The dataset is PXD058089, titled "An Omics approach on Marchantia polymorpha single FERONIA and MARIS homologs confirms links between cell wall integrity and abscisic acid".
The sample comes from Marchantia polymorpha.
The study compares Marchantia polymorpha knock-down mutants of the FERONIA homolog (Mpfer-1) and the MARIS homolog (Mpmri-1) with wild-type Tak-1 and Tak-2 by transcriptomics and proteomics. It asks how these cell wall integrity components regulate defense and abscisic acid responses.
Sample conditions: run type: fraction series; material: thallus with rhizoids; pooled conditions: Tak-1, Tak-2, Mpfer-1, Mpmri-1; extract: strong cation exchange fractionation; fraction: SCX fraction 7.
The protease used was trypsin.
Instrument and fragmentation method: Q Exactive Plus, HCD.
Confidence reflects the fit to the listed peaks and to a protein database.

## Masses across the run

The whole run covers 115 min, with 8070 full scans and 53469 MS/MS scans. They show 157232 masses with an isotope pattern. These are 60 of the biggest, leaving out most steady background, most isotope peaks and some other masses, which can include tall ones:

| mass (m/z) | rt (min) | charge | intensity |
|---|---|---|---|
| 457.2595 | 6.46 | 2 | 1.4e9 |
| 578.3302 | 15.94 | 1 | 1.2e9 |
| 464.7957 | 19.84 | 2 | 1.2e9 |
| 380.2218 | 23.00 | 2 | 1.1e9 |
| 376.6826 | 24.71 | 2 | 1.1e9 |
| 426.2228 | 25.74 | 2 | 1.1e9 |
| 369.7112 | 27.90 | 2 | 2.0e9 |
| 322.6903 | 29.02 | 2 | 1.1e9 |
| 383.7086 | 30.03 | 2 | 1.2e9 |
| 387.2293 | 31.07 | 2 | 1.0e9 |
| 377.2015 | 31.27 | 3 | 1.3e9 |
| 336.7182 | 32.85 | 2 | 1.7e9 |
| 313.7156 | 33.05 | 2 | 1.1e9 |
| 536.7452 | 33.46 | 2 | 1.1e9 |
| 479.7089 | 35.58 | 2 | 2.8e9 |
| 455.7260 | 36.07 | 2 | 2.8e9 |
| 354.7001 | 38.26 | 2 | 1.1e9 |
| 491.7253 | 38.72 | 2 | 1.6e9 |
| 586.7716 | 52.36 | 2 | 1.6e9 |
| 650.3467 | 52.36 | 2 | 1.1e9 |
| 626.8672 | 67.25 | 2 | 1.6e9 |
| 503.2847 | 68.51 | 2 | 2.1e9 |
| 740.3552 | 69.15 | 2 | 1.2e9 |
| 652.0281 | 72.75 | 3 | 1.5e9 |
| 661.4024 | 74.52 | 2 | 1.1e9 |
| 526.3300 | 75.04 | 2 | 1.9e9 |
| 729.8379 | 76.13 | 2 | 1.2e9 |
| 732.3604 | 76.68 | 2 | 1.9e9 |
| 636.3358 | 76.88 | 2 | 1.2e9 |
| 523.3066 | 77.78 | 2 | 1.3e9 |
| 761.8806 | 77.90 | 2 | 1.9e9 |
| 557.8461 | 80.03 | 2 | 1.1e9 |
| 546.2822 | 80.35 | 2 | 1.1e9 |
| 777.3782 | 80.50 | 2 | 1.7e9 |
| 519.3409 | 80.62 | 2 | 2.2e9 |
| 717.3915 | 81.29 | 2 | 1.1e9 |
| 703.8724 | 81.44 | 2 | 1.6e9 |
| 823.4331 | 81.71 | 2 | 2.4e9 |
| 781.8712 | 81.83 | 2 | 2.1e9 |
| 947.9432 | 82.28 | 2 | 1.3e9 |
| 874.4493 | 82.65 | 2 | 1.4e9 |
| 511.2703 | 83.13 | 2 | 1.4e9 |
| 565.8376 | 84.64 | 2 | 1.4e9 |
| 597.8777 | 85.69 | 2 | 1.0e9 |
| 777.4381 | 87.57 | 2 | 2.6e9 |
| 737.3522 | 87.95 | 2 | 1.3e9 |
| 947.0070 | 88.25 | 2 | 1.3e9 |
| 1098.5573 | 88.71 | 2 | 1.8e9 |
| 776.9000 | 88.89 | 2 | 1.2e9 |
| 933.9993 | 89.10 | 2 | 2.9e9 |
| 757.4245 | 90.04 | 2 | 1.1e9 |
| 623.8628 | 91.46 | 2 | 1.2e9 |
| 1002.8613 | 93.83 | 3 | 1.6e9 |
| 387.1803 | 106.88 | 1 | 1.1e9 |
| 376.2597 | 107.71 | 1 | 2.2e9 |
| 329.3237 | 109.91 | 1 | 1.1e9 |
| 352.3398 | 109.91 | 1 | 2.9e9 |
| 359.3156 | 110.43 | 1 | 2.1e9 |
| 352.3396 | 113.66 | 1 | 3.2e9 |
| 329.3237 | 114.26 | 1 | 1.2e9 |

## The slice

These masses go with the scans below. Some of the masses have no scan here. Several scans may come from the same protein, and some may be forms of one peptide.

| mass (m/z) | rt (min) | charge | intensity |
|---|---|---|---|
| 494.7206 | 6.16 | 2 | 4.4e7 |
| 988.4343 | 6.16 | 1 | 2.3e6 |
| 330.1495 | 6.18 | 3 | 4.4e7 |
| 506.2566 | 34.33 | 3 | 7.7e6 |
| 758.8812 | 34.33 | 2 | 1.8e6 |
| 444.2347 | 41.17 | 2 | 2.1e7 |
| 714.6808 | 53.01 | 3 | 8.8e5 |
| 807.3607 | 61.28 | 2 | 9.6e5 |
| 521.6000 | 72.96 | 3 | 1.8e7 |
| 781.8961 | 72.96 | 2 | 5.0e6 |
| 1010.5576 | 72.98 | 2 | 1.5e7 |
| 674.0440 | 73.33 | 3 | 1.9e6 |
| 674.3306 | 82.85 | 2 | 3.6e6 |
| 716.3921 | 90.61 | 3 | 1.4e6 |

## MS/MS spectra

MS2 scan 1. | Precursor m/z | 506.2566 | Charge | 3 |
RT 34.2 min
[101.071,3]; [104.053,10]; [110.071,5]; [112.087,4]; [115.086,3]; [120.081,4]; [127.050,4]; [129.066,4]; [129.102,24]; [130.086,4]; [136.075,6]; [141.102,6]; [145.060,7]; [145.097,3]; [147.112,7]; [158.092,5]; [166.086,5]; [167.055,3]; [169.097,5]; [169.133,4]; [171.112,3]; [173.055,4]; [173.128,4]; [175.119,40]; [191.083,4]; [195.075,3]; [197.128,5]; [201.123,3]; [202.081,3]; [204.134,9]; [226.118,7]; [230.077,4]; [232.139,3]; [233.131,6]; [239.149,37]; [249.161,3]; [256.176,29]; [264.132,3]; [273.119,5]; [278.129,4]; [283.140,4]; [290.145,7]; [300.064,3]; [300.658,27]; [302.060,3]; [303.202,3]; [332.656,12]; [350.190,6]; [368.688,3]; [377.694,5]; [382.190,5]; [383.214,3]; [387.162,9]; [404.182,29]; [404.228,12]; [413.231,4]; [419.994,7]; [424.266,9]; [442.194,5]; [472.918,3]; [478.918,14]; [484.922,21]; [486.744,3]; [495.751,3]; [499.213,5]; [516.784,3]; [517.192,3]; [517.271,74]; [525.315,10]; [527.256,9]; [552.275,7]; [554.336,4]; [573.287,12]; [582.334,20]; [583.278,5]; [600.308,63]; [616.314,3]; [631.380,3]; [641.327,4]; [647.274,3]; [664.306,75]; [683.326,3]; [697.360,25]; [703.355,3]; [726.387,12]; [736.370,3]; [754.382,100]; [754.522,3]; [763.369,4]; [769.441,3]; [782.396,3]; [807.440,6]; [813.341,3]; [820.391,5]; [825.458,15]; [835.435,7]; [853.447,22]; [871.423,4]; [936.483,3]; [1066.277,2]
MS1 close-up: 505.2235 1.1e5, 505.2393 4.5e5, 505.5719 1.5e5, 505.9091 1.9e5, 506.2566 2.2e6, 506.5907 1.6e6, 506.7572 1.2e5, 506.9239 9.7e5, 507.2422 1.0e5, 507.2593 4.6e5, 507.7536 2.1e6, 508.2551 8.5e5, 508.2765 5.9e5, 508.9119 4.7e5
Best match: VRPATGN[Deamidated]GVM[Oxidation]LNDR (0.99)
Protein: S-(hydroxymethyl)glutathione dehydrogenase (AXG93_4368s1370, A0A176VY34)
Fragment annotation:
b8	754.38
y5	664.31
y4	517.27
y5-CH4SO	600.31
y1	175.12
b2-NH3	239.15
y3	404.18
b2	256.18
y5-CH4SO++	300.66
b7	697.36
b9	853.45
prec-CH4SO+++	484.92
b6	582.33
a9	825.46
a8	726.39
y5++	332.66
b5	525.32
immonium M	104.05
b4	424.27
y3-NH3	387.16
y2	290.15
b9-H2O	835.44
internal GN[Deamidated]-CO	145.06
y6-CH4SO++	350.19
internal PA-CO	141.10
internal PATGN[Deamidated]	442.19
y6++	382.19
y7	820.39
internal PATGN[Deamidated]G	499.21
y2-NH3	273.12
y1-NH3	158.09
internal PA	169.10
b8++	377.69
internal ND	230.08
y6	763.37
internal GN[Deamidated]	173.06
b2-NH3++	120.08
a6	554.34
y8-CH4SO	871.42
immonium R-NH3	112.09
b10-CH4SO	936.48
internal ND-CO	202.08
y5-NH3	647.27
b8-H2O	736.37
b8-H2O++	368.69

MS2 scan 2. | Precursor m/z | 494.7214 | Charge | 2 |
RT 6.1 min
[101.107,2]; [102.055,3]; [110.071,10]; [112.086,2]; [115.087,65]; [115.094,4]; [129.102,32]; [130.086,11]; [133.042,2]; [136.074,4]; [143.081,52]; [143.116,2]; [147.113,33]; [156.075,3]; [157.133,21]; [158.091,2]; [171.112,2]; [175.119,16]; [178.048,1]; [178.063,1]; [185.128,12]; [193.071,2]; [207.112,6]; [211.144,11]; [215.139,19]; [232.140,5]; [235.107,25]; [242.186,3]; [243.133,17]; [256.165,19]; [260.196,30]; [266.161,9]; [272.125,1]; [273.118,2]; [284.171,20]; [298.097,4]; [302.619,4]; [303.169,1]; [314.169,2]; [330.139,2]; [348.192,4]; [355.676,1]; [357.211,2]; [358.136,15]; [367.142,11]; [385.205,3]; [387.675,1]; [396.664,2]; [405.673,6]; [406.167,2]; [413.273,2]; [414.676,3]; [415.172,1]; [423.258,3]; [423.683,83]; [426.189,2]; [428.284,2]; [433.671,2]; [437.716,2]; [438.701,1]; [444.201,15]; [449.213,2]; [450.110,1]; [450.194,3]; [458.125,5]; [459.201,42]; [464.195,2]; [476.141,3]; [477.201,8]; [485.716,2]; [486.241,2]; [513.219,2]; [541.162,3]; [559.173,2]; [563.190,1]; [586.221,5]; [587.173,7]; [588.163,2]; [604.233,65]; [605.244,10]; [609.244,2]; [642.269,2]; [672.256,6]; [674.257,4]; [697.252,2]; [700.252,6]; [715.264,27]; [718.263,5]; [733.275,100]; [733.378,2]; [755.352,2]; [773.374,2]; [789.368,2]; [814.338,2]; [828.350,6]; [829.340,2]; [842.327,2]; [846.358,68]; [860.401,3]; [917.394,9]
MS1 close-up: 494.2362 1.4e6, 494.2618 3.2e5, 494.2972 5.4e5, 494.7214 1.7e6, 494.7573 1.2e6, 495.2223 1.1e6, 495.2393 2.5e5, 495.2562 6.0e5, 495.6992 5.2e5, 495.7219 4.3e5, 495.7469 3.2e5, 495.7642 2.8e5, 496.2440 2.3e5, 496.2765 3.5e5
Best match: AALEC[Carbamidomethyl]C[Carbamidomethyl]HK (0.99)
Protein: S-(hydroxymethyl)glutathione dehydrogenase (AXG93_4368s1370, A0A176VY34)
Fragment annotation:
y5	733.28
y6++	423.68
y6	846.36
y4	604.23
a2	115.09
b2	143.08
y7++	459.20
y1	147.11
y1-H2O	129.10
y5-H2O	715.26
internal AL-CO	157.13
y2	284.17
internal LE-CO	215.14
b3	256.17
internal LE	243.13
y5-H2O++	358.14
y3	444.20
internal AL	185.13
y5++	367.14
y1-NH3	130.09
immonium H	110.07
y2-H2O	266.16
y7	917.39
internal EC[Carbamidomethyl]C[Carbamidomethyl]H	587.17
y6-H2O	828.35
y4-H2O	586.22
internal C[Carbamidomethyl]C[Carbamidomethyl]H	458.13
y4++	302.62
internal C[Carbamidomethyl]H	298.10
immonium E	102.06
b4	385.21
y6-H2O++	414.68
y7-H2O++	450.19
prec-H2O++	485.72
immonium K	101.11
b7	842.33
a4	357.21
y3-H2O	426.19
immonium C(cam)	133.04
internal ALE	314.17
a7	814.34
internal EC[Carbamidomethyl]C[Carbamidomethyl]	450.11
internal LEC[Carbamidomethyl]C[Carbamidomethyl]	563.19
y6-NH3++	415.17

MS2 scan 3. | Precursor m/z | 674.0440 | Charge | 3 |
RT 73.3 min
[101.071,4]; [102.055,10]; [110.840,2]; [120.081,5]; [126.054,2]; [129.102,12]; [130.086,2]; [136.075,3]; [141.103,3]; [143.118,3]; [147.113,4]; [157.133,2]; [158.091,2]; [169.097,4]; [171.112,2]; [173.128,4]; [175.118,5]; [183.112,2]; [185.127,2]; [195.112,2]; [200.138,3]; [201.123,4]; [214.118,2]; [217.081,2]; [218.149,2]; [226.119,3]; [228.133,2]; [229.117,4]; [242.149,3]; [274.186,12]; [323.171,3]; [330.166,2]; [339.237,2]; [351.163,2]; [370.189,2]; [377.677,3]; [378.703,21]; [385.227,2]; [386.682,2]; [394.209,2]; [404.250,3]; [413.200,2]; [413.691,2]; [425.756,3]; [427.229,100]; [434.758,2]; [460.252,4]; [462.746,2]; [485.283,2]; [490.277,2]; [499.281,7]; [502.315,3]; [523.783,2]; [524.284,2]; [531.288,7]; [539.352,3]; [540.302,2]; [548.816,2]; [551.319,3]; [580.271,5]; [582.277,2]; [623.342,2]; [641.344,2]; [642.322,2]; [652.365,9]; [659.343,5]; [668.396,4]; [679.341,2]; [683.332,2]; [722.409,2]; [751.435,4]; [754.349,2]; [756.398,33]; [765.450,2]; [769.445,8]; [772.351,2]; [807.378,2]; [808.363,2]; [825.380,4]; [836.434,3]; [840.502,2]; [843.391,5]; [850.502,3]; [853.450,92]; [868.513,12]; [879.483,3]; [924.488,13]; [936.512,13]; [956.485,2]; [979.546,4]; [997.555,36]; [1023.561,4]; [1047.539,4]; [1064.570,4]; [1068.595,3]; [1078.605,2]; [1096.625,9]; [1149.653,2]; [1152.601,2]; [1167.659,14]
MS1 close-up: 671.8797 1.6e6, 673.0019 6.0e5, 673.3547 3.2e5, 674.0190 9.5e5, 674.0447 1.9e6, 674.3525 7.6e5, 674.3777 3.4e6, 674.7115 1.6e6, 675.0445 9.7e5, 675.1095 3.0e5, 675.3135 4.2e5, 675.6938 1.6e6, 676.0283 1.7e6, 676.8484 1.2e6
Best match: KPLSIETVEVAPPQAGEVR (0.99)
Protein: S-(hydroxymethyl)glutathione dehydrogenase (AXG93_4368s1370, A0A176VY34)
Fragment annotation:
y8++	427.23
y8	853.45
b9	997.56
y7	756.40
y7++	378.70
b11	1167.66
y9	924.49
y2	274.19
b8	868.51
immonium E	102.06
b10	1096.63
b7	769.45
y5	531.29
b9++	499.28
internal PPQAGE	580.27
y1	175.12
y6	659.34
internal LS	201.12
immonium Q	101.07
y10	1023.56
b7-H2O	751.44
y4	460.25
internal VE	229.12
internal LS-CO	173.13
b6	668.40
internal AP	169.10
b9-H2O	979.55
b8-H2O++	425.76
internal PQ	226.12
internal AP-CO	141.10
b5	539.35
b8-H2O	850.50
internal VA-CO	143.12
internal PPQ	323.17
b11-H2O	1149.65
y9++	462.75
internal PLSIET	641.34
internal SIE	330.17
y11	1152.60
y7-NH3++	370.19
internal LS-H2O	183.11
b9-H2O++	490.28
b7++	385.23
b10-NH3++	540.30
b8++	434.76
internal PP	195.11
b3	339.24
b10++	548.82
internal APPQ	394.21
y6-NH3	642.32
internal VA	171.11
b10-H2O	1078.61
y1-NH3	158.09
Another precursor seems to contribute: ENNKNTAALQGNITFSVAK [z=3] - y1 147.11, y2 218.15, y4 404.25, y5 551.32, y6 652.37, y7 765.45, b7 772.35, b8 843.39, y9 936.51, y10 1064.57

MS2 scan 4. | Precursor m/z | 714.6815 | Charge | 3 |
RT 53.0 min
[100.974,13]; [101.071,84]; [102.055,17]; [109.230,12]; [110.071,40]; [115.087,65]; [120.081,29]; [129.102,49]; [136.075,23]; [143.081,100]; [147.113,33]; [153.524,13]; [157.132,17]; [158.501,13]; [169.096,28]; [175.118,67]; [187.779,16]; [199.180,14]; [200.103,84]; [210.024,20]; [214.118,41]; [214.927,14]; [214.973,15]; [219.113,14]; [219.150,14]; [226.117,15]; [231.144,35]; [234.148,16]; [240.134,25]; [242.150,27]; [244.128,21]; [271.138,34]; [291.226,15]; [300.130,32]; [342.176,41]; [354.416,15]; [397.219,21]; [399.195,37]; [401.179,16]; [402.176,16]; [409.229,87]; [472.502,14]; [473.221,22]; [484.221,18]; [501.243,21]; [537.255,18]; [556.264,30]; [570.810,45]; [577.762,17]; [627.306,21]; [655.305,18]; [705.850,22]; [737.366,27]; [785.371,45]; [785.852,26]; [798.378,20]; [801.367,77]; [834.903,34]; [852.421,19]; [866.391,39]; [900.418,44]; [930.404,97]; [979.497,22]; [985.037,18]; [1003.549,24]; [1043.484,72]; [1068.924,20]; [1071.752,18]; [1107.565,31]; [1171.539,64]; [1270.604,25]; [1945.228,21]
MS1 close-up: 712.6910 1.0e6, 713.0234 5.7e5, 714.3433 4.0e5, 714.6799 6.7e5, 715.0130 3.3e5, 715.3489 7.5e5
Best match: AAAQMVGNQVQIESSAM[Oxidation]PHR at M+1 (0.99)
Protein: Polymerase nucleotidyl transferase domain-containing protein (Mp_3g18860, A0AAF6B2C2)
Fragment annotation:
b2	143.08
y8	930.40
y3	409.23
internal AQ	200.10
immonium Q	101.07
y7	801.37
y9	1043.48
y1	175.12
a2	115.09
y10	1171.54
y14++	785.37
y16++	900.42
b3	214.12
b4	342.18
immonium H	110.07
internal VGNQ	399.20
y15++	834.90
internal AAQ	271.14
internal GNQ	300.13
y4	556.26
y7-CH4SO	737.37
internal QI	242.15
y11	1270.60
b5	473.22
y9-CH4SO	979.50
y5	627.31
y10-NH3++	577.76
immonium E	102.06
internal AAQM	402.18
y7++	401.18

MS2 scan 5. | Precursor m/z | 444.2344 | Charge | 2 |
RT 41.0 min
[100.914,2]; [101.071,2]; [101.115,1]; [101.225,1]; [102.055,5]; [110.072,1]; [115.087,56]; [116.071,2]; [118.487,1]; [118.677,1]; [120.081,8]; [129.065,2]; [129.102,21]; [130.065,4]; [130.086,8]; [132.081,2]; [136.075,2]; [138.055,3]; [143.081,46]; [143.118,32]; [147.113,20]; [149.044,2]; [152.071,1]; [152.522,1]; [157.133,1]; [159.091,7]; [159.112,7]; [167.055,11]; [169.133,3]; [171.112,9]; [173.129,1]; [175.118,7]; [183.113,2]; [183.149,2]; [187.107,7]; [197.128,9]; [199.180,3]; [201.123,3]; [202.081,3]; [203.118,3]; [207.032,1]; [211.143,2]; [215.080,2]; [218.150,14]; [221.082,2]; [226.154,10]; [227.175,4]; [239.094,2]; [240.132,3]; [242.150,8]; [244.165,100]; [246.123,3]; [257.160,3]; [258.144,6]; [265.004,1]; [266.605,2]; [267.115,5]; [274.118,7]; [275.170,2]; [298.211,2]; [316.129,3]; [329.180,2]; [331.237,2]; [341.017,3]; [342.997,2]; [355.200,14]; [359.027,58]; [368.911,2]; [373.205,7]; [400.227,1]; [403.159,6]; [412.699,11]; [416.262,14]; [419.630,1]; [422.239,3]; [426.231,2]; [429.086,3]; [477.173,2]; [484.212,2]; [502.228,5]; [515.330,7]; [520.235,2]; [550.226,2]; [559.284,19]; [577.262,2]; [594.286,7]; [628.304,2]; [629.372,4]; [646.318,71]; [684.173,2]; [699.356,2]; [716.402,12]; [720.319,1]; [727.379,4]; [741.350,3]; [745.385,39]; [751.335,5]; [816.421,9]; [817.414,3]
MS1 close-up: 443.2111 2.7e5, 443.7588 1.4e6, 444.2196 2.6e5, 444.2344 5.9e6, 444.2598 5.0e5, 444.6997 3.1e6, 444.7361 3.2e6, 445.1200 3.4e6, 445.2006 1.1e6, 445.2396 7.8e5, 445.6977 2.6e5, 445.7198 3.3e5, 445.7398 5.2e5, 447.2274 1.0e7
Best match: AAVSWEPK (0.99)
Protein: S-(hydroxymethyl)glutathione dehydrogenase (AXG93_4368s1370, A0A176VY34)
Fragment annotation:
y2	244.17
y5	646.32
a2	115.09
b2	143.08
y6	745.39
internal AV-CO	143.12
y1-H2O	129.10
y1	147.11
y4	559.28
y3-H2O	355.20
y2-H2O	226.15
internal AV	171.11
y7	816.42
y1-NH3	130.09
b3	242.15
internal SW	274.12
y3	373.21
internal VS-CO	159.11
immonium W	159.09
internal VS	187.11
internal AVS	258.14
internal SWE	403.16
immonium E	102.06
internal VSWE	502.23
y6-H2O	727.38
internal WE	316.13
internal SW-CO	246.12
internal AVS-H2O	240.13
b7	741.35
b4	329.18
y5-H2O	628.30

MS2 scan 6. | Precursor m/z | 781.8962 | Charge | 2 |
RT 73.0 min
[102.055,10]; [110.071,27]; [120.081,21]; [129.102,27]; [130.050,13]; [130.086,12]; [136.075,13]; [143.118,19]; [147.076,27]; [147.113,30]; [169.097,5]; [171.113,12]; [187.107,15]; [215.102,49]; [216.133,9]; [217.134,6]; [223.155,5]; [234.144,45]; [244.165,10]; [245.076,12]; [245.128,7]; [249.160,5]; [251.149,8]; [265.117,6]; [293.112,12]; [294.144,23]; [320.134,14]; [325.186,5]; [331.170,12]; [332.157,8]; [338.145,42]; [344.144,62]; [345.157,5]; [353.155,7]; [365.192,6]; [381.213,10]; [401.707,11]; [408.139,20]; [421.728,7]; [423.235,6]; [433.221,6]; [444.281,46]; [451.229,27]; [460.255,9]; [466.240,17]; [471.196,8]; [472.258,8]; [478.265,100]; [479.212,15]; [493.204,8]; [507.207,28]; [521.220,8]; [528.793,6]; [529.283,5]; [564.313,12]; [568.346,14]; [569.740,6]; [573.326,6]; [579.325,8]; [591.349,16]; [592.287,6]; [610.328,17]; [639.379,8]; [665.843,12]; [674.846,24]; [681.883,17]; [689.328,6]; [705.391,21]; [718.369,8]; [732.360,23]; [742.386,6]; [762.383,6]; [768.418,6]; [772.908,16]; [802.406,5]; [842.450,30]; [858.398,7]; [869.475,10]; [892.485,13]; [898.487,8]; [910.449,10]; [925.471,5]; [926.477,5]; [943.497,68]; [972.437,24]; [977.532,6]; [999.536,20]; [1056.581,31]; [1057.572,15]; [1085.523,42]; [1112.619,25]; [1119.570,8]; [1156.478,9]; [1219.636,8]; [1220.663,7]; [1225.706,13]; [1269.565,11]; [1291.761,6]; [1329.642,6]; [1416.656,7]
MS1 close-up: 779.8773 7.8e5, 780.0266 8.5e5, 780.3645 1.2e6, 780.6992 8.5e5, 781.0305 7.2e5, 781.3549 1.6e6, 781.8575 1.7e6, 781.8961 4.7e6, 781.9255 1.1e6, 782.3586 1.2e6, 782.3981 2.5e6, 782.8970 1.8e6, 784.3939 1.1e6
Best match: VDEYITHNLPFSK (0.99)
Protein: S-(hydroxymethyl)glutathione dehydrogenase (AXG93_4368s1370, A0A176VY34)
Fragment annotation:
y4	478.27
y8	943.50
b3	344.14
b2	215.10
y2	234.14
b9	1085.52
y9	1056.58
y7	842.45
y1	147.11
b4	507.21
immonium H	110.07
y1-H2O	129.10
b8	972.44
y11++	674.85
y12++	732.36
immonium F	120.08
y6	705.39
internal DEY	408.14
y10++	610.33
internal ITHN	466.24
y5	591.35
a4	479.21
a2	187.11
immonium Y	136.08
y11-H2O++	665.84
internal EY	293.11
y1-NH3	130.09
internal DE	245.08
y3	381.21
immonium E	102.06
y2-H2O	216.13
y4-H2O	460.26
y10	1219.64
internal NLPF	472.26
internal PFS	332.16
internal DEYI	521.22
b7	858.40
y7++	421.73
internal THN	353.16
internal PF	245.13
internal HNL	365.19
internal EY-CO	265.12
b11	1329.64
internal PF-CO	217.13
y9++	528.79
y8-NH3	926.48
internal NLP	325.19
Another precursor seems to contribute: EAHLLTDPIEPSLK [z=2] - b3 338.15, y4 444.28, b4 451.23, b5 564.31, y5 573.33, y8 898.49, y9 999.54, y10 1112.62, b10 1119.57, y11 1225.71

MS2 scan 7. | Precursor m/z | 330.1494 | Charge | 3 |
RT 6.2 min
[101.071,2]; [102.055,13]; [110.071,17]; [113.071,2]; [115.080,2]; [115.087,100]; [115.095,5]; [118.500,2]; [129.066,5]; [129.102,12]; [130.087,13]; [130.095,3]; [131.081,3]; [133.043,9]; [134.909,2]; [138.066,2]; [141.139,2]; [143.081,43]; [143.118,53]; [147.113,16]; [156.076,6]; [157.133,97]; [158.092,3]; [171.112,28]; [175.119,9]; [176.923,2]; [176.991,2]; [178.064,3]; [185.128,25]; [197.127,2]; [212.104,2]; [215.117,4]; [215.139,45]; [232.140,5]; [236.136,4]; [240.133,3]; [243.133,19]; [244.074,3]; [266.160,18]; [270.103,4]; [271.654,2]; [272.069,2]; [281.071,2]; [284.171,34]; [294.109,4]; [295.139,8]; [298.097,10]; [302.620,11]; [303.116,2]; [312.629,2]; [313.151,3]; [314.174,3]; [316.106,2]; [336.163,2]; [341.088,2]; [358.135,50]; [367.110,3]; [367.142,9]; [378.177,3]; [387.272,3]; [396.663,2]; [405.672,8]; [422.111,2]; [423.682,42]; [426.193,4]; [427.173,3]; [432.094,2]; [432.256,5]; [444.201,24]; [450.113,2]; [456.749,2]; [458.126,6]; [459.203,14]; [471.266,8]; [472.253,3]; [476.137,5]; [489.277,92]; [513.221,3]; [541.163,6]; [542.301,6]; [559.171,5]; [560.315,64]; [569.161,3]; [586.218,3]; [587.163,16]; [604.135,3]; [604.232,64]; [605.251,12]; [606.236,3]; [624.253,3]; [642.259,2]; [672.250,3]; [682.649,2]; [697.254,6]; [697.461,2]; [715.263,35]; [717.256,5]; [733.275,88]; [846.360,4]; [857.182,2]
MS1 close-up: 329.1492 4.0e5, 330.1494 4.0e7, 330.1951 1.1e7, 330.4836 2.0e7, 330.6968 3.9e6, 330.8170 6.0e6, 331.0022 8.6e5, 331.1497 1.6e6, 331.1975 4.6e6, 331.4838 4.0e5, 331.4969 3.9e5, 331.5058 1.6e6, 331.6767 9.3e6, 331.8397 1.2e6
Same neutral mass as scan 2, in a different charge state and at about the same time. Shared peaks include scan 2's y3, y4, y4++, y5, y5++, y6, y6++ and y7++.
Best match: AALEC[Carbamidomethyl]C[Carbamidomethyl]HK (0.99)
Protein: S-(hydroxymethyl)glutathione dehydrogenase (AXG93_4368s1370, A0A176VY34)
Fragment annotation:
a2	115.09
internal AL-CO	157.13
y5	733.28
y4	604.23
y5-H2O++	358.14
internal LE-CO	215.14
b2	143.08
y6++	423.68
y5-H2O	715.26
y2	284.17
internal AL	185.13
y3	444.20
internal LE	243.13
y2-H2O	266.16
immonium H	110.07
y1	147.11
y7++	459.20
immonium E	102.06
y1-NH3	130.09
y1-H2O	129.10
y4++	302.62
internal C[Carbamidomethyl]H	298.10
immonium C(cam)	133.04
y5++	367.14
internal C[Carbamidomethyl]C[Carbamidomethyl]H	458.13
y4-NH3++	294.11
y3-H2O	426.19
y6	846.36
internal C[Carbamidomethyl]H-CO	270.10
y4-H2O	586.22
y3-NH3	427.17
internal EC[Carbamidomethyl]C[Carbamidomethyl]	450.11

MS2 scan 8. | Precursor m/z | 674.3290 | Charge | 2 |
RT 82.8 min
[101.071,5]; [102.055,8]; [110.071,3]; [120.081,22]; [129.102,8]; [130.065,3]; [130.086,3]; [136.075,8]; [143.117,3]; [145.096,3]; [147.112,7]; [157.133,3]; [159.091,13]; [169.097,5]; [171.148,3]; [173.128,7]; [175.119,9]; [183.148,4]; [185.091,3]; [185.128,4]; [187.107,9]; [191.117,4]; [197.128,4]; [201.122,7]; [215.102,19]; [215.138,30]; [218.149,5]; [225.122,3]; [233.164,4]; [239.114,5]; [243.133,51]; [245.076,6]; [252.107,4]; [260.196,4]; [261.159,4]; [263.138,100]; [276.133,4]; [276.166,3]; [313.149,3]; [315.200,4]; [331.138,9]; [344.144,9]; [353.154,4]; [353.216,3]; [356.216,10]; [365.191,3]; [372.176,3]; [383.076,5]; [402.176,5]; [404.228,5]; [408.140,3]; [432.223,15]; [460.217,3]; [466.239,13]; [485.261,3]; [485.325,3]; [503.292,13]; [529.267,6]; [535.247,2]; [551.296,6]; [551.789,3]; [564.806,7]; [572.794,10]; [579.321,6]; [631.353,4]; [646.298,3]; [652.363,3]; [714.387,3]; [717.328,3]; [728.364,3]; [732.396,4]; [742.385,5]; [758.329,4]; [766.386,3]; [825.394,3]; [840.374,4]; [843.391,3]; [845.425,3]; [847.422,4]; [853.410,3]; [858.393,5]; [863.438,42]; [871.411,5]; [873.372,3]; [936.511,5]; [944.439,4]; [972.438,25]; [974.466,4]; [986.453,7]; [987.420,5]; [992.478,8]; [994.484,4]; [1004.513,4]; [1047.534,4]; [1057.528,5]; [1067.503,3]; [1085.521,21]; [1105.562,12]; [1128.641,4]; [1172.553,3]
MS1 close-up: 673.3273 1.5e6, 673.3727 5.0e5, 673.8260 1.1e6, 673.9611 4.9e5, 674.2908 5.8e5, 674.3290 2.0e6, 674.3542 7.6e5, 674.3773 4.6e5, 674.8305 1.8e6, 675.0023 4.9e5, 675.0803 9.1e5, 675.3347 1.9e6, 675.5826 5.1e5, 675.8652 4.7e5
Against scan 6, this peptide measures about 215.13 Da lighter. Shared peaks include that scan's b2, b3, b7, b8 and b9. Shifted by that mass: that scan's y4 to 263.14 (y2 here), y8 to 728.36 (y6 here), y10 to 1004.51 (y8 here).
Best match: VDEYITHNLPF (0.90)
Protein: S-(hydroxymethyl)glutathione dehydrogenase (AXG93_4368s1370, A0A176VY34)
Fragment annotation:
y2	263.14
b8	972.44
immonium F	120.08
b9	1085.52
b2	215.10
internal ITHN	466.24
a2	187.11
b3	344.14
immonium E	102.06
immonium Y	136.08
a9	1057.53
b7	858.39
internal THN	353.15
b7-H2O	840.37
y8	1004.51
a8	944.44
internal HNL	365.19
immonium H	110.07
y6	728.36
internal DEY	408.14
b9-H2O	1067.50

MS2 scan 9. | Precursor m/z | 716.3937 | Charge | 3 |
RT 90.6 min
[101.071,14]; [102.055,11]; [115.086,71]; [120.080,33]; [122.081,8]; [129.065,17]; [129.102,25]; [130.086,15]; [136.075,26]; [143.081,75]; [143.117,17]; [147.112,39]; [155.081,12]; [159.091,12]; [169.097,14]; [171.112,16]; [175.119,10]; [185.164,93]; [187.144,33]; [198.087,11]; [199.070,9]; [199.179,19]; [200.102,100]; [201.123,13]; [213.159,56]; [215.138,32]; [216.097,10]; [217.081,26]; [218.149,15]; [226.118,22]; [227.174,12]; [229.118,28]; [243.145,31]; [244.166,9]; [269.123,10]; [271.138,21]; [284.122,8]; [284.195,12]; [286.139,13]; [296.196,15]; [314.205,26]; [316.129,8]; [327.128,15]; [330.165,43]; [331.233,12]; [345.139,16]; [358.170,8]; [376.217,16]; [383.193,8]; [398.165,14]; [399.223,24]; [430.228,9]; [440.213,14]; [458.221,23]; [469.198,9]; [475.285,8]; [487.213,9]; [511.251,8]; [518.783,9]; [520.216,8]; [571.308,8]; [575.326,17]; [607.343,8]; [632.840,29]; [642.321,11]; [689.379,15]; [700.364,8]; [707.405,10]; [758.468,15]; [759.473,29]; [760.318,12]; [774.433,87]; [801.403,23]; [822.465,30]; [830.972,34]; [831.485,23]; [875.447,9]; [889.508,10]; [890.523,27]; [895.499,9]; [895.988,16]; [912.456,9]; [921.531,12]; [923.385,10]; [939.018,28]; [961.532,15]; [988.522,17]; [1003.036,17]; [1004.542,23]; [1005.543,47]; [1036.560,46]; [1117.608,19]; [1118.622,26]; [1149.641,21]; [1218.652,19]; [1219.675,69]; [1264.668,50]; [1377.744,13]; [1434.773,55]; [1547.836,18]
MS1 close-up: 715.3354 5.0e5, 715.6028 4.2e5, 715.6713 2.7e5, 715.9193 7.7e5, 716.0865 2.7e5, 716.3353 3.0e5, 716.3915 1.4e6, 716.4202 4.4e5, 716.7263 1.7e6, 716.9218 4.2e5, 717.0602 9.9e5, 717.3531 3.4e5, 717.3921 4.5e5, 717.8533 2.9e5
Best match: AAGASEIIGIDIDVSKFELAK (0.99)
Protein: S-(hydroxymethyl)glutathione dehydrogenase (AXG93_4368s1370, A0A176VY34)
Fragment annotation:
b3	200.10
y14++	774.43
b2	143.08
a2	115.09
y13	1434.77
y11	1264.67
y9	1036.56
internal SEI	330.17
y1	147.11
y15++	830.97
immonium F	120.08
a4	243.15
y7	822.47
y11++	632.84
internal ID	229.12
y17++	939.02
y3-NH3	314.21
internal SE	217.08
y1-H2O	129.10
internal IGID	399.22
b4	271.14
y10	1149.64
internal II-CO	199.18
internal AG	129.07
y10++	575.33
internal IG-CO	143.12
y19++	1003.04
internal IG	171.11
internal GASE	345.14
y12++	689.38
y1-NH3	130.09
y2	218.15
internal AG-CO	101.07
y2-NH3	201.12
internal GID	286.14
y12	1377.74
y3	331.23
internal II	227.17
y8	921.53
internal IIG	284.20
immonium E	102.06
internal GAS-H2O	198.09
internal GAS	216.10
internal SE-H2O	199.07
b6	487.21
internal DVSK	430.23
b6-H2O	469.20
y9++	518.78
y16++	895.50
b5	358.17
y5	607.34
Another precursor seems to contribute: VITLDMGLLVAGTK [z=2] - b2 213.16, y4 376.22, y5 475.29, y8 758.47, y9 889.51, y10 1004.54

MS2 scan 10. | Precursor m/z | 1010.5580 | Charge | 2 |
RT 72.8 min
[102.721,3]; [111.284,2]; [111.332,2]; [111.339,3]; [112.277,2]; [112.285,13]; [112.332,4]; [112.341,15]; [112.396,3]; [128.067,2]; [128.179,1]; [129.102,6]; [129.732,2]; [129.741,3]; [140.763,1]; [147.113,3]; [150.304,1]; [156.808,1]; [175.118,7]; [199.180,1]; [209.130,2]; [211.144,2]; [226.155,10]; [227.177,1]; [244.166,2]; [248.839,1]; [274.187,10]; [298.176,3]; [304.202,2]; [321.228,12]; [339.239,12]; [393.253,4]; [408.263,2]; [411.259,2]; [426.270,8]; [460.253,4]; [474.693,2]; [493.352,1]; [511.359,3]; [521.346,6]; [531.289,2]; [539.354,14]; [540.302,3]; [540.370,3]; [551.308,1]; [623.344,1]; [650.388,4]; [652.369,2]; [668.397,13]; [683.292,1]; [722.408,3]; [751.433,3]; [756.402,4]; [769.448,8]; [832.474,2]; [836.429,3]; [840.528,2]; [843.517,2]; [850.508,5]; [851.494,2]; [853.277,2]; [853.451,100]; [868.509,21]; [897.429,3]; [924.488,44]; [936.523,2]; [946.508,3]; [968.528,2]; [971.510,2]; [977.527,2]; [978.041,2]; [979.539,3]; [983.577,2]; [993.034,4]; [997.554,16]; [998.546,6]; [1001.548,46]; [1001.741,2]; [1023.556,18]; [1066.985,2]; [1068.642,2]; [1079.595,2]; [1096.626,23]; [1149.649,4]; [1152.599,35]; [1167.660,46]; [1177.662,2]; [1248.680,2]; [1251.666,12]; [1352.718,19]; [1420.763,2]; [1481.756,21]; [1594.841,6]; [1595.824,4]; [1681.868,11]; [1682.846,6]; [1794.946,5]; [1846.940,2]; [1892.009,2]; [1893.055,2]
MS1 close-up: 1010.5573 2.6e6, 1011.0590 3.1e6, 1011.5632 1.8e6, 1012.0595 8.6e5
The same neutral mass as scan 3, at another charge and at about the same time. The peaks in common include scan 3's y2, y4, y5, y7, y8, y9, y10 and y11.
Best match: KPLSIETVEVAPPQAGEVR (0.99)
Protein: S-(hydroxymethyl)glutathione dehydrogenase (AXG93_4368s1370, A0A176VY34)
Fragment annotation:
y8	853.45
b11	1167.66
prec-H2O++	1001.55
y9	924.49
y11	1152.60
b10	1096.63
b8	868.51
y14	1481.76
y13	1352.72
y10	1023.56
b9	997.55
b5	539.35
b6	668.40
b3-H2O	321.23
y12	1251.67
b3	339.24
y16	1681.87
y2	274.19
b2	226.16
b7	769.45
b4	426.27
y1	175.12
y15	1594.84
b5-H2O	521.35
y17	1794.95
b8-H2O	850.51
y7	756.40
b11-H2O	1149.65
y4	460.25
b6-H2O	650.39
y8-NH3	836.43
internal PLS	298.18
b10-NH3++	540.30
y18++	946.51
b7-H2O	751.43
a5	511.36
b9-H2O	979.54
b8-NH3	851.49
internal PL	211.14
b4-H2O	408.26
b2-NH3	209.13
y5	531.29
y18	1892.01
b10-NH3	1079.60
internal PLSI	411.26

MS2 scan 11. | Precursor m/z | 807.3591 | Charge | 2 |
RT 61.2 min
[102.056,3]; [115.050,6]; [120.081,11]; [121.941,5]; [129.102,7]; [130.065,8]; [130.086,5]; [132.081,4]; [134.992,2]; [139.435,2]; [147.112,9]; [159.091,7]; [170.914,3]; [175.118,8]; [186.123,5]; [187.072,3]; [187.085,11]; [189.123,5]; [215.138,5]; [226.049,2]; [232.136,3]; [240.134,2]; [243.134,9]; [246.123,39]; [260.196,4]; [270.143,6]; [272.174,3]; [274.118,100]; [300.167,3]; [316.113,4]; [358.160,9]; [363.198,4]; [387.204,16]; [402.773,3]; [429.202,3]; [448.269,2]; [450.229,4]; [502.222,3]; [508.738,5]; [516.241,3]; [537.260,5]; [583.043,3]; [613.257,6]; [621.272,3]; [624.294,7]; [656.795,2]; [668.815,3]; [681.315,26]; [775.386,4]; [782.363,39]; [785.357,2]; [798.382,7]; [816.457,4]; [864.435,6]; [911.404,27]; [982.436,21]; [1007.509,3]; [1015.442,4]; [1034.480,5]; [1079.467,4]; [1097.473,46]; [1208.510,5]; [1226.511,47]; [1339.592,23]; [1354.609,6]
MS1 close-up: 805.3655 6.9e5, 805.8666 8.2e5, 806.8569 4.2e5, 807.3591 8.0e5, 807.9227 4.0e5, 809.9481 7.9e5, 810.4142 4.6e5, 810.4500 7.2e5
Best match: SWLEDAETGSSSSTR at M+1 (0.99)
Protein: Polymerase nucleotidyl transferase domain-containing protein (Mp_3g18860, A0AAF6B2C2)
Fragment annotation:
b2	274.12
y12	1226.51
y11	1097.47
y8	782.36
a2	246.12
y9	911.40
y7	681.32
y13	1339.59
y10	982.44
b3	387.20
internal LED	358.16
internal LE	243.13
y1	175.12
immonium W	159.09
y6	624.29
b5-H2O	613.26
internal LE-CO	215.14
y5	537.26
y12-H2O	1208.51
internal EDA	316.11
y3	363.20
y4	450.23
y11-H2O	1079.47
internal WL-CO	272.17
internal DA	187.07
internal WL	300.17
b4	516.24
immonium E	102.06

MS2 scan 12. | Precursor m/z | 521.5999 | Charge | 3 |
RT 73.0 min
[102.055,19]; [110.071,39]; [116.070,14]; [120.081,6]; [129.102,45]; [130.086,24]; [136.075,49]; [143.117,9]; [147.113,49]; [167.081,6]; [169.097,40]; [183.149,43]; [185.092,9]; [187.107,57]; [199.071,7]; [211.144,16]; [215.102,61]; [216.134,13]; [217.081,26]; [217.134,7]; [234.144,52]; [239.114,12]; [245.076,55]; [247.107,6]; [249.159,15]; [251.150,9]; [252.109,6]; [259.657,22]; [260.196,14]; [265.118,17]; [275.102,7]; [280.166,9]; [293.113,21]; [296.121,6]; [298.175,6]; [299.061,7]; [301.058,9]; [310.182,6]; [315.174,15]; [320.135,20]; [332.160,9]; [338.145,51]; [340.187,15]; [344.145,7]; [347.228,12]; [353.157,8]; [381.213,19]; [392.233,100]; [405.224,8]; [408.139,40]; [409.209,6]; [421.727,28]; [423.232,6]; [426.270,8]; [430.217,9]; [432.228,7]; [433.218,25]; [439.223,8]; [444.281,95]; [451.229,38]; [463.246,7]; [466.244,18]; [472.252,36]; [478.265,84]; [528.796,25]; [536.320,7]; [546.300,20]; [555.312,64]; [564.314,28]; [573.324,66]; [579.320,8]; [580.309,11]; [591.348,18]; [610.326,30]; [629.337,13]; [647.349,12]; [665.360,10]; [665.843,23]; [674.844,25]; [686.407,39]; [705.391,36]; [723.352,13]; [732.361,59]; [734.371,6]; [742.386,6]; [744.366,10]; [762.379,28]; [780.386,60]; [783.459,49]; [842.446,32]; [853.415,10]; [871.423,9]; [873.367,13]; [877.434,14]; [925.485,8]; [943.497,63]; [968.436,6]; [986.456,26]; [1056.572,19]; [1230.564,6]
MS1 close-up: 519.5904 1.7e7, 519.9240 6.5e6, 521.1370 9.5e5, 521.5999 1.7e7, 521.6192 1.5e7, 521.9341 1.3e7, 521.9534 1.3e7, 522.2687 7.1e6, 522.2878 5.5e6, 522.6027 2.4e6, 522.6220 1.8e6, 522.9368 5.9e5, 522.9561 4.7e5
Same neutral mass as scan 6, at another charge and at about the same time. The peaks in common include scan 6's y7, y7++, y8, y9, y9++, y10++, y11++ and y12++.
Best match: VDEYITHNLPFSK (0.99)
Protein: S-(hydroxymethyl)glutathione dehydrogenase (AXG93_4368s1370, A0A176VY34)
Fragment annotation:
y4	478.27
y8	943.50
b2	215.10
y12++	732.36
a2	187.11
y2	234.14
immonium Y	136.08
y1	147.11
y1-H2O	129.10
internal DEY	408.14
immonium H	110.07
y6	705.39
y8++	472.25
y7	842.45
y10++	610.33
y7++	421.73
y11++	674.84
y9++	528.80
y1-NH3	130.09
y11-H2O++	665.84
immonium E	102.06
y9	1056.57
y3	381.21
y5	591.35
y12-H2O++	723.35
y2-H2O	216.13
internal PFS	332.16
y8-H2O	925.49
internal THN	353.16
b3	344.15
y8-H2O++	463.25
immonium F	120.08
Another precursor seems to contribute: EAHLLTDPIEPSLK [z=3] - y2 260.20, b3 338.15, y3 347.23, y4 444.28, b4 451.23, b5 564.31, y5 573.32, b6 665.36, y6 686.41, b7 780.39, y7 783.46, b8 877.43

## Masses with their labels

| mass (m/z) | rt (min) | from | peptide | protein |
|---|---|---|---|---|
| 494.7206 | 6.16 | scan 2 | AALEC[Carbamidomethyl]C[Carbamidomethyl]HK | S-(hydroxymethyl)glutathione dehydrogenase (A0A176VY34) |
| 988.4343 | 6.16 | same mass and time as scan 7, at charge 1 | AALEC[Carbamidomethyl]C[Carbamidomethyl]HK | S-(hydroxymethyl)glutathione dehydrogenase (A0A176VY34) |
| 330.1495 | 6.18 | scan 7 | AALEC[Carbamidomethyl]C[Carbamidomethyl]HK | S-(hydroxymethyl)glutathione dehydrogenase (A0A176VY34) |
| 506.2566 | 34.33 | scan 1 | VRPATGN[Deamidated]GVM[Oxidation]LNDR | S-(hydroxymethyl)glutathione dehydrogenase (A0A176VY34) |
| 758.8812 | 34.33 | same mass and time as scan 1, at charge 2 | VRPATGN[Deamidated]GVM[Oxidation]LNDR | S-(hydroxymethyl)glutathione dehydrogenase (A0A176VY34) |
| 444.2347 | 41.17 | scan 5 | AAVSWEPK | S-(hydroxymethyl)glutathione dehydrogenase (A0A176VY34) |
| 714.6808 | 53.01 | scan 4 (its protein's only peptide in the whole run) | AAAQMVGNQVQIESSAM[Oxidation]PHR at M+1 | Polymerase nucleotidyl transferase domain-containing protein (A0AAF6B2C2) (rests on one peptide) |
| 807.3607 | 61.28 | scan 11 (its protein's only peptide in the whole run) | SWLEDAETGSSSSTR at M+1 | Polymerase nucleotidyl transferase domain-containing protein (A0AAF6B2C2) (rests on one peptide) |
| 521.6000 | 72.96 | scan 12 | VDEYITHNLPFSK | S-(hydroxymethyl)glutathione dehydrogenase (A0A176VY34) |
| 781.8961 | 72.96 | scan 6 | VDEYITHNLPFSK | S-(hydroxymethyl)glutathione dehydrogenase (A0A176VY34) |
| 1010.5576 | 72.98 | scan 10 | KPLSIETVEVAPPQAGEVR | S-(hydroxymethyl)glutathione dehydrogenase (A0A176VY34) |
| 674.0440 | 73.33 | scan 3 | KPLSIETVEVAPPQAGEVR | S-(hydroxymethyl)glutathione dehydrogenase (A0A176VY34) |
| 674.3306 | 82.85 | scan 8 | VDEYITHNLPF | S-(hydroxymethyl)glutathione dehydrogenase (A0A176VY34) |
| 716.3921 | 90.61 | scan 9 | AAGASEIIGIDIDVSKFELAK | S-(hydroxymethyl)glutathione dehydrogenase (A0A176VY34) |

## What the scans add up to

- Scans 1, 2, 3, 5, 6, 7, 8, 9, 10 and 12: 7 peptides of S-(hydroxymethyl)glutathione dehydrogenase (AXG93_4368s1370, A0A176VY34). These scans cover residues 13-39, 117-130, 217-237, 288-295 and 353-365 of its 387 residues.
- Scans 4 and 11: 2 peptides of Polymerase nucleotidyl transferase domain-containing protein (Mp_3g18860, A0AAF6B2C2). These scans cover residues 452-471 and 811-825 of its 1494 residues.